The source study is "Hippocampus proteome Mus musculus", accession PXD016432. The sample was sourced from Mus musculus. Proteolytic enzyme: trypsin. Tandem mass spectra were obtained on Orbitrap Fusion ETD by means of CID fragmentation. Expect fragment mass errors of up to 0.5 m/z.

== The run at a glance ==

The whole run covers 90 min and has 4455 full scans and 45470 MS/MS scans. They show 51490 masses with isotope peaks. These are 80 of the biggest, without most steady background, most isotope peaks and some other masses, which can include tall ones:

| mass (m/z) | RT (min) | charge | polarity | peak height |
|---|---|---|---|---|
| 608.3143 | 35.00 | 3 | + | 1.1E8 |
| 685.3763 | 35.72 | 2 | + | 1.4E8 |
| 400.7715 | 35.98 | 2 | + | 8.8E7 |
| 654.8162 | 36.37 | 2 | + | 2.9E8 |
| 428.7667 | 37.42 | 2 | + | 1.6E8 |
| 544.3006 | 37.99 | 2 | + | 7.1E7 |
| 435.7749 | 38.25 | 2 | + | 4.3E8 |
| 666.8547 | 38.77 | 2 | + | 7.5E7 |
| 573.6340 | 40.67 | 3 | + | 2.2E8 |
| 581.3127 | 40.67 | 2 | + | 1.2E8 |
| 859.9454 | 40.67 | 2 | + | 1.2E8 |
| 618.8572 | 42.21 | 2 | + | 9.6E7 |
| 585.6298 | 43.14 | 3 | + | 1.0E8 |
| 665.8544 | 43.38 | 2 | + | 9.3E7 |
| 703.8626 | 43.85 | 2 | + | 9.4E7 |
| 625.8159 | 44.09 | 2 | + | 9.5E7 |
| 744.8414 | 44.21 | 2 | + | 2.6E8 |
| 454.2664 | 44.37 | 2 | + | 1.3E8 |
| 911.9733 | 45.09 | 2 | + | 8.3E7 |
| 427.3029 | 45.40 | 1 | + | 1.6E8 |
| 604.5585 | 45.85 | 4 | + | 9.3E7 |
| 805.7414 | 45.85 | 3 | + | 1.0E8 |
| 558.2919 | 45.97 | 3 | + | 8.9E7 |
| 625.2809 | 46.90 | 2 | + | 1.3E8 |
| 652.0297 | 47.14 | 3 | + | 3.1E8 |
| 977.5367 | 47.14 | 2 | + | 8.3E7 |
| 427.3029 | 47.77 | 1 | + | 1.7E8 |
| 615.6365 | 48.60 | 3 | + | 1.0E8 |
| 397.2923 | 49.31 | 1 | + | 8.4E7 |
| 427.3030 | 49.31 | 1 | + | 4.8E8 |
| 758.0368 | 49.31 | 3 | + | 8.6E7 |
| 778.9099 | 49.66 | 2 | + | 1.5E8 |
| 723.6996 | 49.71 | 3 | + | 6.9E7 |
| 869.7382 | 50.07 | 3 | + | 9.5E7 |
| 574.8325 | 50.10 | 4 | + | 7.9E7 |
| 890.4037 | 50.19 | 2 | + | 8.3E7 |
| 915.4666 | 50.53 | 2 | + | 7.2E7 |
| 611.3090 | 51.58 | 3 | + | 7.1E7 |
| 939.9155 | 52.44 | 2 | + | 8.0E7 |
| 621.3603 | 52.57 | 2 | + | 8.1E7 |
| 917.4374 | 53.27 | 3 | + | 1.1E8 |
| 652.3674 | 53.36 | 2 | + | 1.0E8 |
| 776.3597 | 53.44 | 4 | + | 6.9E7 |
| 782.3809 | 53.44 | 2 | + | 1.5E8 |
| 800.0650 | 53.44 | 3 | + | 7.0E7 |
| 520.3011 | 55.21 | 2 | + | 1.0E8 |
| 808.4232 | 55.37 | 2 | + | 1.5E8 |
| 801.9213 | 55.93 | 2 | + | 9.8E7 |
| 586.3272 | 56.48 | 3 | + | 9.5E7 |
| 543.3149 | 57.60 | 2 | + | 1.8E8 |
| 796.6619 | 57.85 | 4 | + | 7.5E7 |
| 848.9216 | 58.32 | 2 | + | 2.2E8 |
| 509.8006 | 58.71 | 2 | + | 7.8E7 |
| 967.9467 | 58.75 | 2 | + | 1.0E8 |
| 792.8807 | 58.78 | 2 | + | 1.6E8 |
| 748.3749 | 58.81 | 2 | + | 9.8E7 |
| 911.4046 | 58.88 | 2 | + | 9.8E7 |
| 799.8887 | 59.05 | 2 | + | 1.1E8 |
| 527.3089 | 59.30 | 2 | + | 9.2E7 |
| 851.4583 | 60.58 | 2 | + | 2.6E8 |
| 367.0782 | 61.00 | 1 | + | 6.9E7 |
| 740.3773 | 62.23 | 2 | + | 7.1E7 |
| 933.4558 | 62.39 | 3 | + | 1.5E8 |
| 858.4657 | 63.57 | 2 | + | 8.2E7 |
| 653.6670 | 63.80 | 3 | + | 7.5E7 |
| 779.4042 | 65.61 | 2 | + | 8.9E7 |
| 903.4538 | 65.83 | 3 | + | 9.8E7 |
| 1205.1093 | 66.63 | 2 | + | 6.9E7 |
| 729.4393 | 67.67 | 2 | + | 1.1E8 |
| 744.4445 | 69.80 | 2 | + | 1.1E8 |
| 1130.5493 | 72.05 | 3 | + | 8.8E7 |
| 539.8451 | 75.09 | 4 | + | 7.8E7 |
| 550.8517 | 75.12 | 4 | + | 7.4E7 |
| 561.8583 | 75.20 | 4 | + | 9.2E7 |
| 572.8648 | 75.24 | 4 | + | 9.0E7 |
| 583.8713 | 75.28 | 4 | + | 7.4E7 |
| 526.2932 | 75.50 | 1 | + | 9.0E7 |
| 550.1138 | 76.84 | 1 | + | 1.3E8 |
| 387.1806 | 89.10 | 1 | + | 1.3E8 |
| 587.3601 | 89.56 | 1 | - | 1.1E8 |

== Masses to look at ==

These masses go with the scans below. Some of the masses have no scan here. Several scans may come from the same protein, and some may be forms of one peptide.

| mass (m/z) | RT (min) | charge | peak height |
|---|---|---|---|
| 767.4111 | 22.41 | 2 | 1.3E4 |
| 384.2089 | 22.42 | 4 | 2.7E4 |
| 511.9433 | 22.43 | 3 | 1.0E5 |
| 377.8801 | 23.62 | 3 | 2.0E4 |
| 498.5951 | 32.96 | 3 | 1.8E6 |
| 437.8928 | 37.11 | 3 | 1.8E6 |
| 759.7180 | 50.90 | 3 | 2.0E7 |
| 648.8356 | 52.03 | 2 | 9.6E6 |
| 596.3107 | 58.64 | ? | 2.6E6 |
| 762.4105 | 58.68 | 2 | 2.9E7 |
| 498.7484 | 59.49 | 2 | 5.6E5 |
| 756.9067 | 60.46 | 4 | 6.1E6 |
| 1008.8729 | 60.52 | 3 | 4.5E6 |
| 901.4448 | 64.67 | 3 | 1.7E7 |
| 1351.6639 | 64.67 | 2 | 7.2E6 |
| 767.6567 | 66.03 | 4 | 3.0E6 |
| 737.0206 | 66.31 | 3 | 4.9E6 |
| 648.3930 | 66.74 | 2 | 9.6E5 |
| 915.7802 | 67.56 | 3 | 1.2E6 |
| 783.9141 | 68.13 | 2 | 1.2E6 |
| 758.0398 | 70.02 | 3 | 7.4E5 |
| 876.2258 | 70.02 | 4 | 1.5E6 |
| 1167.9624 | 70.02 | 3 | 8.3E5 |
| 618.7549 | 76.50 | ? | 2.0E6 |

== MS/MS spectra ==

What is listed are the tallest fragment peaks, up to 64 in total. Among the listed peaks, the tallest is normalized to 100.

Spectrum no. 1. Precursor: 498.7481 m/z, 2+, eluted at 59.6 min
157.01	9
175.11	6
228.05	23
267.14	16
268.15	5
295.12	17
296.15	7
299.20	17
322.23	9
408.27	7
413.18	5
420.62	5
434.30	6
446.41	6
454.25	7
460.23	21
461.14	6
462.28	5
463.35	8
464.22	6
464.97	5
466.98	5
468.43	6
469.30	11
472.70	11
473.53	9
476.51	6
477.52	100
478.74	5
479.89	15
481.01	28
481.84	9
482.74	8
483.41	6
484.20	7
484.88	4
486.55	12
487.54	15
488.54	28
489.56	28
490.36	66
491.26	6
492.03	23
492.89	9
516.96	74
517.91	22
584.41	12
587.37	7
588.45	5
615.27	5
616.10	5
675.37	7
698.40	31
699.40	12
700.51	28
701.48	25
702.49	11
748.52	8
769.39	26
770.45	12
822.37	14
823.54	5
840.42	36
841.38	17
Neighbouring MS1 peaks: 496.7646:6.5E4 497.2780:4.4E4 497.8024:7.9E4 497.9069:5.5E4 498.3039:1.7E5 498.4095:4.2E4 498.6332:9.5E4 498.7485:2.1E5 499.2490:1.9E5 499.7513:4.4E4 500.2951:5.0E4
Labelled peaks: 175.11 (y1 +R), 322.23 (y2 +F), 469.30 (y3 +F), 584.41 (y4 +D), 698.40 (y5 +N), 769.39 (y6 +A), 840.42 (y7 +A), 228.05 (b2 +(carb)-LA), 299.20 (b3 +A), 413.18 (b4 +N), 675.37 (b6 +DF), 822.37 (b7 +F), 699.40 (y5 13C), 770.45 (y6 13C), 823.54 (b7 13C), 841.38 (y7 13C)
Suggested sequence: (carb)-LAANDFFR
Probability: 90%
From: Mitochondrial glutamate carrier 1 (Slc25a22, Q9D6M3)

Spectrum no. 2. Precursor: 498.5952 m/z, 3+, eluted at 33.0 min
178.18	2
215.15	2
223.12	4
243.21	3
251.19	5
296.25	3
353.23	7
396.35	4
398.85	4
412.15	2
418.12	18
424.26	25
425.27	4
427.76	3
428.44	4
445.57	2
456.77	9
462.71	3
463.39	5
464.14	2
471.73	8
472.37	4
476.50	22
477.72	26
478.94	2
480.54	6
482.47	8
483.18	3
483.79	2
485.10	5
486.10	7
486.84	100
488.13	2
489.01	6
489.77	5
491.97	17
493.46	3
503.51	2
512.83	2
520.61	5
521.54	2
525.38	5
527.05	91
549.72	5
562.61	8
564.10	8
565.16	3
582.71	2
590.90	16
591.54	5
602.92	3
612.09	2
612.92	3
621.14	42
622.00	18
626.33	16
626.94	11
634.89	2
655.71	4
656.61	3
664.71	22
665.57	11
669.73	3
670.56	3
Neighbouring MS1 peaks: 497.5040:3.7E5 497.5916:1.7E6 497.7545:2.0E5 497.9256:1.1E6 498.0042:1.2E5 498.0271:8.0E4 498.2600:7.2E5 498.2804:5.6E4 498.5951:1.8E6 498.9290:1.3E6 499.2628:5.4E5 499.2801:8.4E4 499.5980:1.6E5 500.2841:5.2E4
Labelled peaks: 664.71 (b6), 665.57 (b6 13C)
Suggested sequence: YEAQGDKAKQSIR
Probability: 55%
From: Vacuolar protein sorting-associated protein 4B (Vps4b, P46467), if the peptide is right

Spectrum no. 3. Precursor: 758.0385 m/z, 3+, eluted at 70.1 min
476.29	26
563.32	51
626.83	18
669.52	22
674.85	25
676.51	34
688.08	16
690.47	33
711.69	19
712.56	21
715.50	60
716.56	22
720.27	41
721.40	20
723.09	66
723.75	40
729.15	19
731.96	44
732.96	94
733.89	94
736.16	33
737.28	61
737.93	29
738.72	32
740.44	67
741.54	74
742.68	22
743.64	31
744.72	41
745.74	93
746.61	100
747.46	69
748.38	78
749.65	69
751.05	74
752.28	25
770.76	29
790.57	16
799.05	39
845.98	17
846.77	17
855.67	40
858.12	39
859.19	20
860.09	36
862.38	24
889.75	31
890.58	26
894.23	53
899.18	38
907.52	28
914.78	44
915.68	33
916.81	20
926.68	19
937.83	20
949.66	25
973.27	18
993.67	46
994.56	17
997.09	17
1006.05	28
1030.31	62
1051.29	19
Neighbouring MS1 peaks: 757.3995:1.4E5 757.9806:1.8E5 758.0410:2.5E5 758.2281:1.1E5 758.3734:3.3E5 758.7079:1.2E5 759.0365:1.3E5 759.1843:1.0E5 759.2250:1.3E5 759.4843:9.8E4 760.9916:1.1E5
Labelled peaks: 476.29 (y4), 563.32 (y5 +S), 676.51 (y6 +L), 907.52 (y8 +C(cam)A), 858.12 (y14 2+), 914.78 (y15 2+ +I), 993.67 (y17 2+ +GT), 1051.29 (y18 2+ +D), 720.27 (y19 3+ +G), 626.83 (b11 2+), 799.05 (b14 2+ +IC(cam)A), 855.67 (b15 2+ +L), 899.18 (b16 2+ +S), 1006.05 (b18 2+ +IT), 997.09 (b18-H2O 2+)
Suggested sequence: NGDGTIDFREFIC(cam)ALSITSR
Probability: 99%
From: Visinin-like protein 1 (Vsnl1, P62761)

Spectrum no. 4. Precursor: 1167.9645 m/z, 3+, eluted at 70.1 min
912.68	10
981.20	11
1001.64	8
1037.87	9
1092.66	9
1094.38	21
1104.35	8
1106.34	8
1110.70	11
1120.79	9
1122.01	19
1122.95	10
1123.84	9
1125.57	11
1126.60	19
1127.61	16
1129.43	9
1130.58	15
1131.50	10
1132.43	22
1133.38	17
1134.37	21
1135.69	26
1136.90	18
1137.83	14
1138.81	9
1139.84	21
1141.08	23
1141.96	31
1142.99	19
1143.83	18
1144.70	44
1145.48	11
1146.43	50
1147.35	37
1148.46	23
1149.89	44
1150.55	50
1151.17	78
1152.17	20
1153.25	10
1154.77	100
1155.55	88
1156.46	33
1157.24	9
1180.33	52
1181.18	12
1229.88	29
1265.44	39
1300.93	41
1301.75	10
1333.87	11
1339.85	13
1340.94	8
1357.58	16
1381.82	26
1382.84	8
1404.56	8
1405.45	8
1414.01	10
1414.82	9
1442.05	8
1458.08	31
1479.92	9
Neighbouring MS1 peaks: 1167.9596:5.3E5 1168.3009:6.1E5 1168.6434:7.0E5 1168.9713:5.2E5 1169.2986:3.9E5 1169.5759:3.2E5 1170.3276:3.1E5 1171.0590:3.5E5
Labelled peaks: 1149.89 (y12), 912.68 (y19 2+), 981.20 (y20 2+ +H), 1037.87 (y21 2+ +L), 1094.38 (y22 2+ +L), 1180.33 (y24 2+ +GD), 1229.88 (y25 2+ +V), 1265.44 (y26 2+ +A), 1300.93 (y27 2+ +A), 1357.58 (y28 2+ +L), 1458.08 (y30 2+ +SN), 1125.57 (b12-H2O), 1126.60 (b23 2+ or b12-NH3)
Suggested sequence: LNSSSVSNLAAVGDLLHSSQASLTAALGLRPAPAGR
Probability: 90%
From: Ras/Rap GTPase-activating protein SynGAP (Syngap1, F6SEU4)

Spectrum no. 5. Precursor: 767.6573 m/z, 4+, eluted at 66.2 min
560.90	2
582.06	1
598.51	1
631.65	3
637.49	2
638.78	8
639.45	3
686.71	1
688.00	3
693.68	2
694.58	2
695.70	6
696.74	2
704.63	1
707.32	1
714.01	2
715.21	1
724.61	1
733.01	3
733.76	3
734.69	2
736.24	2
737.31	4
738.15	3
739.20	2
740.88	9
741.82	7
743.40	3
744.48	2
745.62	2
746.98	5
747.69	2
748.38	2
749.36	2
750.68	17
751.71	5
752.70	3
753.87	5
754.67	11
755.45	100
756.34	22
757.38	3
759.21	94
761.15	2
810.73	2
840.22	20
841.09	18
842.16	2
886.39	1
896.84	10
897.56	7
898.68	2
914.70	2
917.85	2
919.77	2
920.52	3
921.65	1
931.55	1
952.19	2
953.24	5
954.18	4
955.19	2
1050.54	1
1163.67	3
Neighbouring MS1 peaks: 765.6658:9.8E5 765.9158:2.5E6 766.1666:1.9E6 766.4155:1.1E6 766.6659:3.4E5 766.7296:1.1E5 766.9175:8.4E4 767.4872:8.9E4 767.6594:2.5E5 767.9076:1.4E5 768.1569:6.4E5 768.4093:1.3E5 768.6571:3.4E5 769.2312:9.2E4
Labelled peaks: 840.22 (y17 2+), 896.84 (y18 2+ +L), 953.24 (y19 2+ +I), 740.88 (y22 3+ +SDL), 1163.67 (b11)
Suggested sequence: (carb)-HIAQLAGNSDLILPVPAFNVINGGSHAGNK
Probability: 25%
From: Gamma-enolase (Eno2, P17183), if the peptide is right

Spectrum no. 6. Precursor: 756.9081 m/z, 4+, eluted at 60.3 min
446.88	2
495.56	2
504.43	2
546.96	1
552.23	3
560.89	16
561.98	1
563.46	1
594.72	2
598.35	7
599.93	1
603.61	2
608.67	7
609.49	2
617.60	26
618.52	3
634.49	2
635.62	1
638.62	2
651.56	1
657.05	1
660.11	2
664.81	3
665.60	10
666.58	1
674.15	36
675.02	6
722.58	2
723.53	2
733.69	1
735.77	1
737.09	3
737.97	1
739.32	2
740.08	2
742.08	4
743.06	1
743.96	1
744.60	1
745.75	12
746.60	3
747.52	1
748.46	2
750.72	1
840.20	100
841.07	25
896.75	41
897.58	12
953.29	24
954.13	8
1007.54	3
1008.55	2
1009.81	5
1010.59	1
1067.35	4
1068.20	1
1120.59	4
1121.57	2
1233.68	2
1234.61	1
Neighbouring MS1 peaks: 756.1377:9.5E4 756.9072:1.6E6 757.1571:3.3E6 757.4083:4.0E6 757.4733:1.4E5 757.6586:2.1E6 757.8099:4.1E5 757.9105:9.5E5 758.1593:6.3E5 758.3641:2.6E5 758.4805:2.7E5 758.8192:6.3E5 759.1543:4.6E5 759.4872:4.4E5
Labelled peaks: 742.08 (y15 2+), 840.20 (y17 2+ +PV), 896.75 (y18 2+ +L), 953.29 (y19 2+ +I), 634.49 (b6), 1007.54 (b10), 1120.59 (b11 +L), 560.89 (b11 2+), 617.60 (b12 2+ +I), 722.58 (b14 2+ +LP), 674.15 (b13 2+ or b7-NH3), 635.62 (b6 13C), 1008.55 (b10 13C), 1121.57 (b11 13C)
Suggested sequence: HIAQLAGNSDLILPVPAFNVINGGSHAGNK
Probability: 90%
From: Gamma-enolase (Eno2, P17183)

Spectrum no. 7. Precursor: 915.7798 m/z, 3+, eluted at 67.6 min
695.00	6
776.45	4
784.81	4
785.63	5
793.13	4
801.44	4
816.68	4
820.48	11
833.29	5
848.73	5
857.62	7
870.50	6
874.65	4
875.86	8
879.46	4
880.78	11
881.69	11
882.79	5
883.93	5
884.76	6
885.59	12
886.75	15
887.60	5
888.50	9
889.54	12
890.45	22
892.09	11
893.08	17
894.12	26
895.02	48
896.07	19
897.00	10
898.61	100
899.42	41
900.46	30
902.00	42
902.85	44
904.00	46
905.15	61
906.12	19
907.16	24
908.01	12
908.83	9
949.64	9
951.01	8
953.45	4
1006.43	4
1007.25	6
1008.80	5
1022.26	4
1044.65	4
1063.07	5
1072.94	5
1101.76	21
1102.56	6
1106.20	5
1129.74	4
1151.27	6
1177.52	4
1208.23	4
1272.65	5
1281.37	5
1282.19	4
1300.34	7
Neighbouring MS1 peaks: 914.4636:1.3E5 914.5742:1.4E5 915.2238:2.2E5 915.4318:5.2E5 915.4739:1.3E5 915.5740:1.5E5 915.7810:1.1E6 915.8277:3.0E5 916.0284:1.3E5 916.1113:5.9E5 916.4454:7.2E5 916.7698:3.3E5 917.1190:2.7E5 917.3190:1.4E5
Labelled peaks: 801.44 (y7), 888.50 (y8 +S), 820.48 (y15 2+), 894.12 (y16 2+ +F), 951.01 (y18 2+ +GG), 1101.76 (y21 2+ +GDE), 1151.27 (y22 2+ +V), 1208.23 (y23 2+ +N), 1177.52 (b12), 870.50 (y8-H2O)
Suggested sequence: (carb)-DATNVGDEGGFAPNILENSEALELVK
Probability: 40%
From: Gamma-enolase (Eno2, P17183), if the peptide is right

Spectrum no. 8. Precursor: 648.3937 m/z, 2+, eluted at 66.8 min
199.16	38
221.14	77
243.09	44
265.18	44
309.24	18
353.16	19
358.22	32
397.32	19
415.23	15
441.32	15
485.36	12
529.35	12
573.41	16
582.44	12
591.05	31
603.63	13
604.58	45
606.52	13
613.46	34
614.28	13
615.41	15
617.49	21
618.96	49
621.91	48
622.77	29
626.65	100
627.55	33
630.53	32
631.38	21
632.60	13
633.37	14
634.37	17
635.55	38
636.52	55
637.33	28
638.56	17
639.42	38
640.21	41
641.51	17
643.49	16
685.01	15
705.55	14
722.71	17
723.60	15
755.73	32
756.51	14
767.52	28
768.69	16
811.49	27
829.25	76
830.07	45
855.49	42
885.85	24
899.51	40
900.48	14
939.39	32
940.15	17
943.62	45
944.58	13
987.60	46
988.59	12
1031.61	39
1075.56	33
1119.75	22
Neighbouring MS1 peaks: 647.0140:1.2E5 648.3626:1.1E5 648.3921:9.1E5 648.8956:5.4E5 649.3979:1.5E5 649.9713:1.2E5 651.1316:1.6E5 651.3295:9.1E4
Labelled peaks: -
Suggested sequence: unknown

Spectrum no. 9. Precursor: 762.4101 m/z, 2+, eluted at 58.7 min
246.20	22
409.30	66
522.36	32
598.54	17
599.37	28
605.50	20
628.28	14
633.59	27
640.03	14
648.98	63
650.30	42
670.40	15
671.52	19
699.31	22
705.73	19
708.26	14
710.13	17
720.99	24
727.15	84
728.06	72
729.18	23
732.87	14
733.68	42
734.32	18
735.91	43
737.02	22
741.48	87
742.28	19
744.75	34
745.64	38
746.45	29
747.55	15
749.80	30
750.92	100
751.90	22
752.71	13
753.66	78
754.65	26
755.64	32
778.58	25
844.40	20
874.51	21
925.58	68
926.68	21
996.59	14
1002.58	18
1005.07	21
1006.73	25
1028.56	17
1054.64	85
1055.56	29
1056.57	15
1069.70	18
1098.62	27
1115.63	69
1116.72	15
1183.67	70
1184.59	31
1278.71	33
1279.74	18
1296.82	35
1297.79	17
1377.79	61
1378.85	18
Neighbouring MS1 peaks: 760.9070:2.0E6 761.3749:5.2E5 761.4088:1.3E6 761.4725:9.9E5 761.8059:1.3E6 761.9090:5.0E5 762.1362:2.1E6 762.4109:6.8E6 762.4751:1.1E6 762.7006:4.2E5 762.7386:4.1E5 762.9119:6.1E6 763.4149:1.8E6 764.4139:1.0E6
Labelled peaks: 246.20 (y2 +VK), 409.30 (y3 +Y), 522.36 (y4 +L), 650.30 (y5 +Q), 778.58 (y6 +Q), 925.58 (y7 +F), 1054.64 (y8 +E), 1183.67 (y9 +E), 1296.82 (y10 +L), 648.98 (y10 2+), 599.37 (b5), 746.45 (b6 +F), 874.51 (b7 +Q), 1002.58 (b8 +Q), 1115.63 (b9 +L), 1278.71 (b10 +Y), 1377.79 (b11 +V), 1098.62 (b9-NH3), 753.66 (prec-H2O 2+), 747.55 (b6 13C), 926.68 (y7 13C), 1055.56 (y8 13C), 1116.72 (b9 13C), 1184.59 (y9 13C), 1297.79 (y10 13C), 1378.85 (b11 13C)
Suggested sequence: LNLEEFQQLYVK
Probability: 99%
From: Visinin-like protein 1 (Vsnl1, P62761)

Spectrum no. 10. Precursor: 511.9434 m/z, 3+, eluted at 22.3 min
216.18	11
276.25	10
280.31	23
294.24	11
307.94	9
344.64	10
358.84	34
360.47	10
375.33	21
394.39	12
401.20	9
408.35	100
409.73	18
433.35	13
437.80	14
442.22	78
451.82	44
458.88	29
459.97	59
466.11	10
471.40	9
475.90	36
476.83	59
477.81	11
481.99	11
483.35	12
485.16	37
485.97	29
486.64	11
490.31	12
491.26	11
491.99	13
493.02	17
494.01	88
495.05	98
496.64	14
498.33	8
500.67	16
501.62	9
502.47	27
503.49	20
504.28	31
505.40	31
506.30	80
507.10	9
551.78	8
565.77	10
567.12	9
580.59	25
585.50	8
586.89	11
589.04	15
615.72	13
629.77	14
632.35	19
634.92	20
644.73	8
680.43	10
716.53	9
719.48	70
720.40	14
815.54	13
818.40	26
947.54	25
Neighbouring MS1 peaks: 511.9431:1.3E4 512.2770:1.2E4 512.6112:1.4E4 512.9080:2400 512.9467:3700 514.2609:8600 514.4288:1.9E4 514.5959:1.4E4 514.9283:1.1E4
Labelled peaks: 276.25 (y2 +TR), 504.28 (y4 +EV), 632.35 (y5 +Q), 719.48 (y6 +S), 360.47 (y6 2+), 818.40 (y7 +V), 409.73 (y7 2+), 947.54 (y8 +E), 634.92 (y11 2+ +HIA), 294.24 (b5 2+), 358.84 (b6 2+ +E), 815.54 (b7 +V), 408.35 (b7 2+), 451.82 (b8 2+ +S), 580.59 (b10 2+ +QE), 629.77 (b11 2+ +V), 680.43 (b12 2+ +T), 498.33 (b4-H2O), 375.33 (y3 or a3), 506.30 (prec-H2O 3+), 720.40 (y6 13C)
Suggested sequence: HKHIAEVSQEVTR
Probability: 99%
From: Syntaxin-binding protein 1 (Stxbp1, O08599)

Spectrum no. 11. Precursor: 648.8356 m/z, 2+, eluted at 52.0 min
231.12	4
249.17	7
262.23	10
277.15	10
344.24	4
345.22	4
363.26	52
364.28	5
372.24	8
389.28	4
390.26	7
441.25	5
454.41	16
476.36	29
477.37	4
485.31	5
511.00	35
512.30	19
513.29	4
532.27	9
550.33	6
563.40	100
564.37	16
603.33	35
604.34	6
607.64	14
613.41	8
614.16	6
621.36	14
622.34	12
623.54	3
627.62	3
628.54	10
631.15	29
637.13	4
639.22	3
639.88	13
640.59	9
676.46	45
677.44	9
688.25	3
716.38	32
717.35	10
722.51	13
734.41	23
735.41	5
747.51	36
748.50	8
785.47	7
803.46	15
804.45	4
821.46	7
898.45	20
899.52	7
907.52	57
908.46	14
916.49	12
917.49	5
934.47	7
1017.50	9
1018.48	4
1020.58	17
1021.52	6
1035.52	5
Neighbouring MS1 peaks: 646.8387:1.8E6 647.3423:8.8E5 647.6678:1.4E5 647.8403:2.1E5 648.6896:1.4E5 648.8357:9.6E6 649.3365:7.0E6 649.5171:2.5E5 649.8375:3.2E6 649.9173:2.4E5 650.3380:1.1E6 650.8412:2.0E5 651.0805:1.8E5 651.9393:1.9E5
Compared with scan 3, the neutral mass is about 975.44 Da lighter. Shared peaks include scan 3's y4, y5, y6 and y8.
Labelled peaks: 262.23 (y2 +SR), 363.26 (y3 +T), 476.36 (y4 +I), 563.40 (y5 +S), 676.46 (y6 +L), 747.51 (y7 +A), 907.52 (y8 +C(cam)), 454.41 (y8 2+), 1020.58 (y9 +I), 511.00 (y9 2+), 277.15 (b2 +EF), 390.26 (b3 +I), 550.33 (b4 +C(cam)), 621.36 (b5 +A), 734.41 (b6 +L), 821.46 (b7 +S), 934.47 (b8 +I), 1035.52 (b9 +T), 345.22 (y3-H2O), 372.24 (b3-H2O), 532.27 (b4-H2O), 603.33 (b5-H2O), 716.38 (b6-H2O), 803.46 (b7-H2O), 916.49 (b8-H2O), 1017.50 (b9-H2O), 249.17 (a2), 639.88 (prec-H2O 2+), 364.28 (y3 13C), 477.37 (y4 13C), 564.37 (y5 13C), 604.34 (b5-H2O 13C), 677.44 (y6 13C), 717.35 (b6-H2O 13C), 735.41 (b6 13C), 748.50 (y7 13C), 804.45 (b7-H2O 13C), 908.46 (y8 13C), 917.49 (b8-H2O 13C), 1018.48 (b9-H2O 13C), 1021.52 (y9 13C)
Suggested sequence: EFIC(cam)ALSITSR
Probability: 99%
From: Visinin-like protein 1 (Vsnl1, P62761)

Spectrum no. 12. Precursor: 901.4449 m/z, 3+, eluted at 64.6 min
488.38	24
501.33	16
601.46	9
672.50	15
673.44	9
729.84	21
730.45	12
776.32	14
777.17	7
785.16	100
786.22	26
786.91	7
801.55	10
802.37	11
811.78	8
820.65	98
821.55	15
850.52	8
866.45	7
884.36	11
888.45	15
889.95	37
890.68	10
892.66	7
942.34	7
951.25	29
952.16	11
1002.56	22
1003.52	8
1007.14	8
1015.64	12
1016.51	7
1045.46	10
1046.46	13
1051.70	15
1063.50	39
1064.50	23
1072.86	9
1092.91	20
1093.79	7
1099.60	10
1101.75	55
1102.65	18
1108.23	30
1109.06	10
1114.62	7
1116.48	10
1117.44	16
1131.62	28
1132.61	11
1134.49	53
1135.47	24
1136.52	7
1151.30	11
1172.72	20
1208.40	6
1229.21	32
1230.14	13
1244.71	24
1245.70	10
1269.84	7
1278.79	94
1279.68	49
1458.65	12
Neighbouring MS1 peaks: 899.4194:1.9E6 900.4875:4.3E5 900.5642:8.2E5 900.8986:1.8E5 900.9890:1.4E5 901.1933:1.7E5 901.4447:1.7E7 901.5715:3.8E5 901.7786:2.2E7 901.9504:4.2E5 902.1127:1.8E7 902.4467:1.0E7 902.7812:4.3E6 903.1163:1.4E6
Labelled peaks: 488.38 (y4), 601.46 (y5 +L), 672.50 (y6 +A), 801.55 (y7 +E), 888.45 (y8 +S), 1002.56 (y9 +N), 1131.62 (y10 +E), 1244.71 (y11 +L), 785.16 (y14 2+ +PNI), 820.65 (y15 2+ +A), 951.25 (y18 2+ +GGF), 1015.64 (y19 2+ +E), 1101.75 (y21 2+ +GD), 1151.30 (y22 2+ +V), 1208.40 (y23 2+ +N), 501.33 (b5), 802.37 (b8 +GDE), 1063.50 (b11 +GGF), 1134.49 (b12 +A), 1458.65 (b15 +PNI), 729.84 (b15 2+), 1051.70 (b21 2+), 1108.23 (b22 2+ +L), 1172.72 (b23 2+ +E), 1229.21 (b24 2+ +L), 1278.79 (b25 2+ +V), 1114.62 (y10-NH3), 1045.46 (b11-H2O), 1046.46 (b11-NH3), 1116.48 (b12-H2O), 1117.44 (b12-NH3), 1269.84 (b25-H2O 2+), 1003.52 (y9 13C), 1064.50 (b11 13C), 1132.61 (y10 13C), 1135.47 (b12 13C), 1245.70 (y11 13C)
Suggested sequence: DATNVGDEGGFAPNILENSEALELVK
Probability: 99%
From: Gamma-enolase (Eno2, P17183)

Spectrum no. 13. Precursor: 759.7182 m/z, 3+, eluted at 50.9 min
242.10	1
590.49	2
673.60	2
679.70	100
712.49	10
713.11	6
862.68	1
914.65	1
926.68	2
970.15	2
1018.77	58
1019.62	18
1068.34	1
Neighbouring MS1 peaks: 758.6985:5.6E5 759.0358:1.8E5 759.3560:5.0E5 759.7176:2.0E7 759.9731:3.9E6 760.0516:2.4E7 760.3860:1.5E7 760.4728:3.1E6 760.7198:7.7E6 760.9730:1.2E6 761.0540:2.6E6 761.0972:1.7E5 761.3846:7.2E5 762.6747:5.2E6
Labelled peaks: 926.68 (y17 2+), 1018.77 (y19 2+ +PS), 679.70 (y19 3+), 712.49 (y20 3+ +V), 242.10 (b3 +AAV)
Suggested sequence: AAVPSGASTGIYE(cam)ALELRDGDK
Probability: 10%
Alternatives: AAVPSGASTGIYEALE(cam)LRDGDK [10%]; AAVPSGASTGIYEALELRD(cam)GDK [5%]; AAVPSGASTGIYEALELRDGD(cam)K [5%]
The fragments leave the site open.
From: Gamma-enolase (Eno2, P17183) (or a close relative), if the peptide is right

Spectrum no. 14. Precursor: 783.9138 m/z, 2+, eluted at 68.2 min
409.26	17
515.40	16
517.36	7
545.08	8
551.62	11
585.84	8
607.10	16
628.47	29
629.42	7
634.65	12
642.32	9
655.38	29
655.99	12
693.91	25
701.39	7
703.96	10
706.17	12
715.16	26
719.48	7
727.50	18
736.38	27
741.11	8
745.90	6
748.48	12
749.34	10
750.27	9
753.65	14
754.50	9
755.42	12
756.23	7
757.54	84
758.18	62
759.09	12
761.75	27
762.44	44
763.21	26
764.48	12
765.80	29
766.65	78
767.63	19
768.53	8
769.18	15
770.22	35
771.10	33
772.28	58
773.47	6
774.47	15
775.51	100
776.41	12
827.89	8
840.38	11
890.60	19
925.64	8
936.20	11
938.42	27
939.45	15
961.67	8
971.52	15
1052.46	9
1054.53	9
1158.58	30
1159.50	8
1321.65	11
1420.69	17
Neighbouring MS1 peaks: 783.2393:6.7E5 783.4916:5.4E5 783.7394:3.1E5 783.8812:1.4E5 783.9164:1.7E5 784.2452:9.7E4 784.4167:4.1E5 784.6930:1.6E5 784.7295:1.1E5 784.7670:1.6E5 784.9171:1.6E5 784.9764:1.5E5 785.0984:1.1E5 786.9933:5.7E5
Against scan 9, this peptide measures about 43.01 Da heavier. Shared peaks include scan 9's y3, y7 and y8. Moved by the same mass: scan 9's b5 to 642.32, b9 to 1158.58, b10 to 1321.65, b11 to 1420.69.
Labelled peaks: 409.26 (y3 +YVK), 925.64 (y7), 1054.53 (y8 +E), 706.17 (y11 2+ +NLE), 642.32 (b5), 1158.58 (b9), 1321.65 (b10 +Y), 1420.69 (b11 +V), 772.28 (b6-NH3), 773.47 (b6-NH3 13C), 1159.50 (b9 13C)
Suggested sequence: (carb)-LNLEEFQQLYVK
Probability: 80%
From: Visinin-like protein 1 (Vsnl1, P62761), if the peptide is right

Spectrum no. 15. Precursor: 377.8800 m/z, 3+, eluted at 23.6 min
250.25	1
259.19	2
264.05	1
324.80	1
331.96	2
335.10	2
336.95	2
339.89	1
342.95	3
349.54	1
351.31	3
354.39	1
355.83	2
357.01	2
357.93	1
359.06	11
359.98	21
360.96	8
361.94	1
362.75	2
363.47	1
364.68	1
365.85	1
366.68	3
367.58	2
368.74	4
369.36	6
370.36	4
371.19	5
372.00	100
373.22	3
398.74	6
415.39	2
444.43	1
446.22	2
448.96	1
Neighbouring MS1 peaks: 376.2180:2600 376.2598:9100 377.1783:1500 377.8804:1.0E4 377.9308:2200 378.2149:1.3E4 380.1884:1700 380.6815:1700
Labelled peaks: -
Suggested sequence: EEIKDEKIK
Probability: 30%
From: Caldesmon 1 (Cald1, E9QA15), if the peptide is right

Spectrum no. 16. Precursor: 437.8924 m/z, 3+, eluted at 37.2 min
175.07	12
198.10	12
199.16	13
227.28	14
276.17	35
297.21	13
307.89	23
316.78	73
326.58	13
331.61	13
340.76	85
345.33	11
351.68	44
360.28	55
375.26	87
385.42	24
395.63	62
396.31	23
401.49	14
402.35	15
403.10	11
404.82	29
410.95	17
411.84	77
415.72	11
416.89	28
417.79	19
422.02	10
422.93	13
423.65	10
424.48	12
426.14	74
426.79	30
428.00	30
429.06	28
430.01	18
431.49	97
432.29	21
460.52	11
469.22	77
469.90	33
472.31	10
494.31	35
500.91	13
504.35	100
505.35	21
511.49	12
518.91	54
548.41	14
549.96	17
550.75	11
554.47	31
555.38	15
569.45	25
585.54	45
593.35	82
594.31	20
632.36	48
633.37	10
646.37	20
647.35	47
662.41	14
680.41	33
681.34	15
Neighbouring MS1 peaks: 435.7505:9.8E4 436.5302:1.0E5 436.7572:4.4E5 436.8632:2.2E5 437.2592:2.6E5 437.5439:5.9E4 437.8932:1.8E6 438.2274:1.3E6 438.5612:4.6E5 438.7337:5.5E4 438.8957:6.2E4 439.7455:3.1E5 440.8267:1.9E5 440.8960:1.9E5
Against scan 10, the neutral mass is about 222.15 Da lighter. Recurring here: scan 10's y2, y4, y5 and y6 2+. Moved by the same mass, divided by the ion's charge: that scan's b7 to 593.35 (b5 here), b7 2+ to 297.21 (b5 2+ here), b8 2+ to 340.76 (b6 2+ here), b10 2+ to 469.22 (b8 2+ here), b11 2+ to 518.91 (b9 2+ here).
Labelled peaks: 175.07 (y1 +R), 276.17 (y2 +T), 375.26 (y3 +V), 504.35 (y4 +E), 632.36 (y5 +Q), 316.78 (y5 2+), 360.28 (y6 2+ +S), 494.31 (b4), 593.35 (b5 +V), 297.21 (b5 2+), 680.41 (b6 +S), 340.76 (b6 2+), 404.82 (b7 2+ +Q), 469.22 (b8 2+ +E), 518.91 (b9 2+ +V), 569.45 (b10 2+ +T), 662.41 (b6-H2O), 505.35 (y4 13C), 594.31 (b5 13C), 633.37 (y5 13C), 681.34 (b6 13C)
Suggested sequence: (carb)-HIAEVSQEVTR
Probability: 80%
From: Syntaxin-binding protein 1 (Stxbp1, O08599), if the peptide is right

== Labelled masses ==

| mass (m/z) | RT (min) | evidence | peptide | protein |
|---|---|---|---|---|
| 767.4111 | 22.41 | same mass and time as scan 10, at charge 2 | HKHIAEVSQEVTR | Stxbp1 |
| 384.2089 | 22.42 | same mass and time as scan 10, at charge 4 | HKHIAEVSQEVTR | Stxbp1 |
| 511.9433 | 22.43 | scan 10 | HKHIAEVSQEVTR | Stxbp1 |
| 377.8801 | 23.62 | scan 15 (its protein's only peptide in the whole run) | EEIKDEKIK (only a guess) | Cald1, if the peptide is right (rests on one peptide) |
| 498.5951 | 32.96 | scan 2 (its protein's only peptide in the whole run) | YEAQGDKAKQSIR (uncertain) | Vps4b, if the peptide is right (rests on one peptide) |
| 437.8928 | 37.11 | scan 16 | (carb)-HIAEVSQEVTR (uncertain) | Stxbp1, if the peptide is right |
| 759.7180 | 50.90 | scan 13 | AAVPSGASTGIYE(cam)ALELRDGDK (only a guess) | Eno2 (or a close relative), if the peptide is right |
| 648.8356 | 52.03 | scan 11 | EFIC(cam)ALSITSR | Vsnl1 |
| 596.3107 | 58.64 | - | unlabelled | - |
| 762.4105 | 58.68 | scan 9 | LNLEEFQQLYVK | Vsnl1 |
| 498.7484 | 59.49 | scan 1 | (carb)-LAANDFFR | Slc25a22 |
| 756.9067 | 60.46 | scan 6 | HIAQLAGNSDLILPVPAFNVINGGSHAGNK | Eno2 |
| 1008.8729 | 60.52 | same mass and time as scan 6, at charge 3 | HIAQLAGNSDLILPVPAFNVINGGSHAGNK | Eno2 |
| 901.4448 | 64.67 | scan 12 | DATNVGDEGGFAPNILENSEALELVK | Eno2 |
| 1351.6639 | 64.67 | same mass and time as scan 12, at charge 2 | DATNVGDEGGFAPNILENSEALELVK | Eno2 |
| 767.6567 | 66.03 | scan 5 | (carb)-HIAQLAGNSDLILPVPAFNVINGGSHAGNK (only a guess) | Eno2, if the peptide is right |
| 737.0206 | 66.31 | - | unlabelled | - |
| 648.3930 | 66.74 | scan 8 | unlabelled | - |
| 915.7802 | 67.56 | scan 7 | (carb)-DATNVGDEGGFAPNILENSEALELVK (only a guess) | Eno2, if the peptide is right |
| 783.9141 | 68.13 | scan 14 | (carb)-LNLEEFQQLYVK (uncertain) | Vsnl1, if the peptide is right |
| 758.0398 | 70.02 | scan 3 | NGDGTIDFREFIC(cam)ALSITSR | Vsnl1 |
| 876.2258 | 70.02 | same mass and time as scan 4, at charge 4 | LNSSSVSNLAAVGDLLHSSQASLTAALGLRPAPAGR | Syngap1 |
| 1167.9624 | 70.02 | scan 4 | LNSSSVSNLAAVGDLLHSSQASLTAALGLRPAPAGR | Syngap1 |
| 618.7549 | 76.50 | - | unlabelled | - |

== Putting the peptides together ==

- Scans 3, 9 and 11: 3 peptides of Visinin-like protein 1 (Vsnl1, P62761). These scans cover residues 43-54 and 75-94 of its 191 residues. Scan 14 may belong here too.
- Scans 6 and 12: 2 peptides of Gamma-enolase (Eno2, P17183). These scans cover residues 133-162 and 203-228 of its 434 residues. Scans 5, 7 and 13 may belong here too.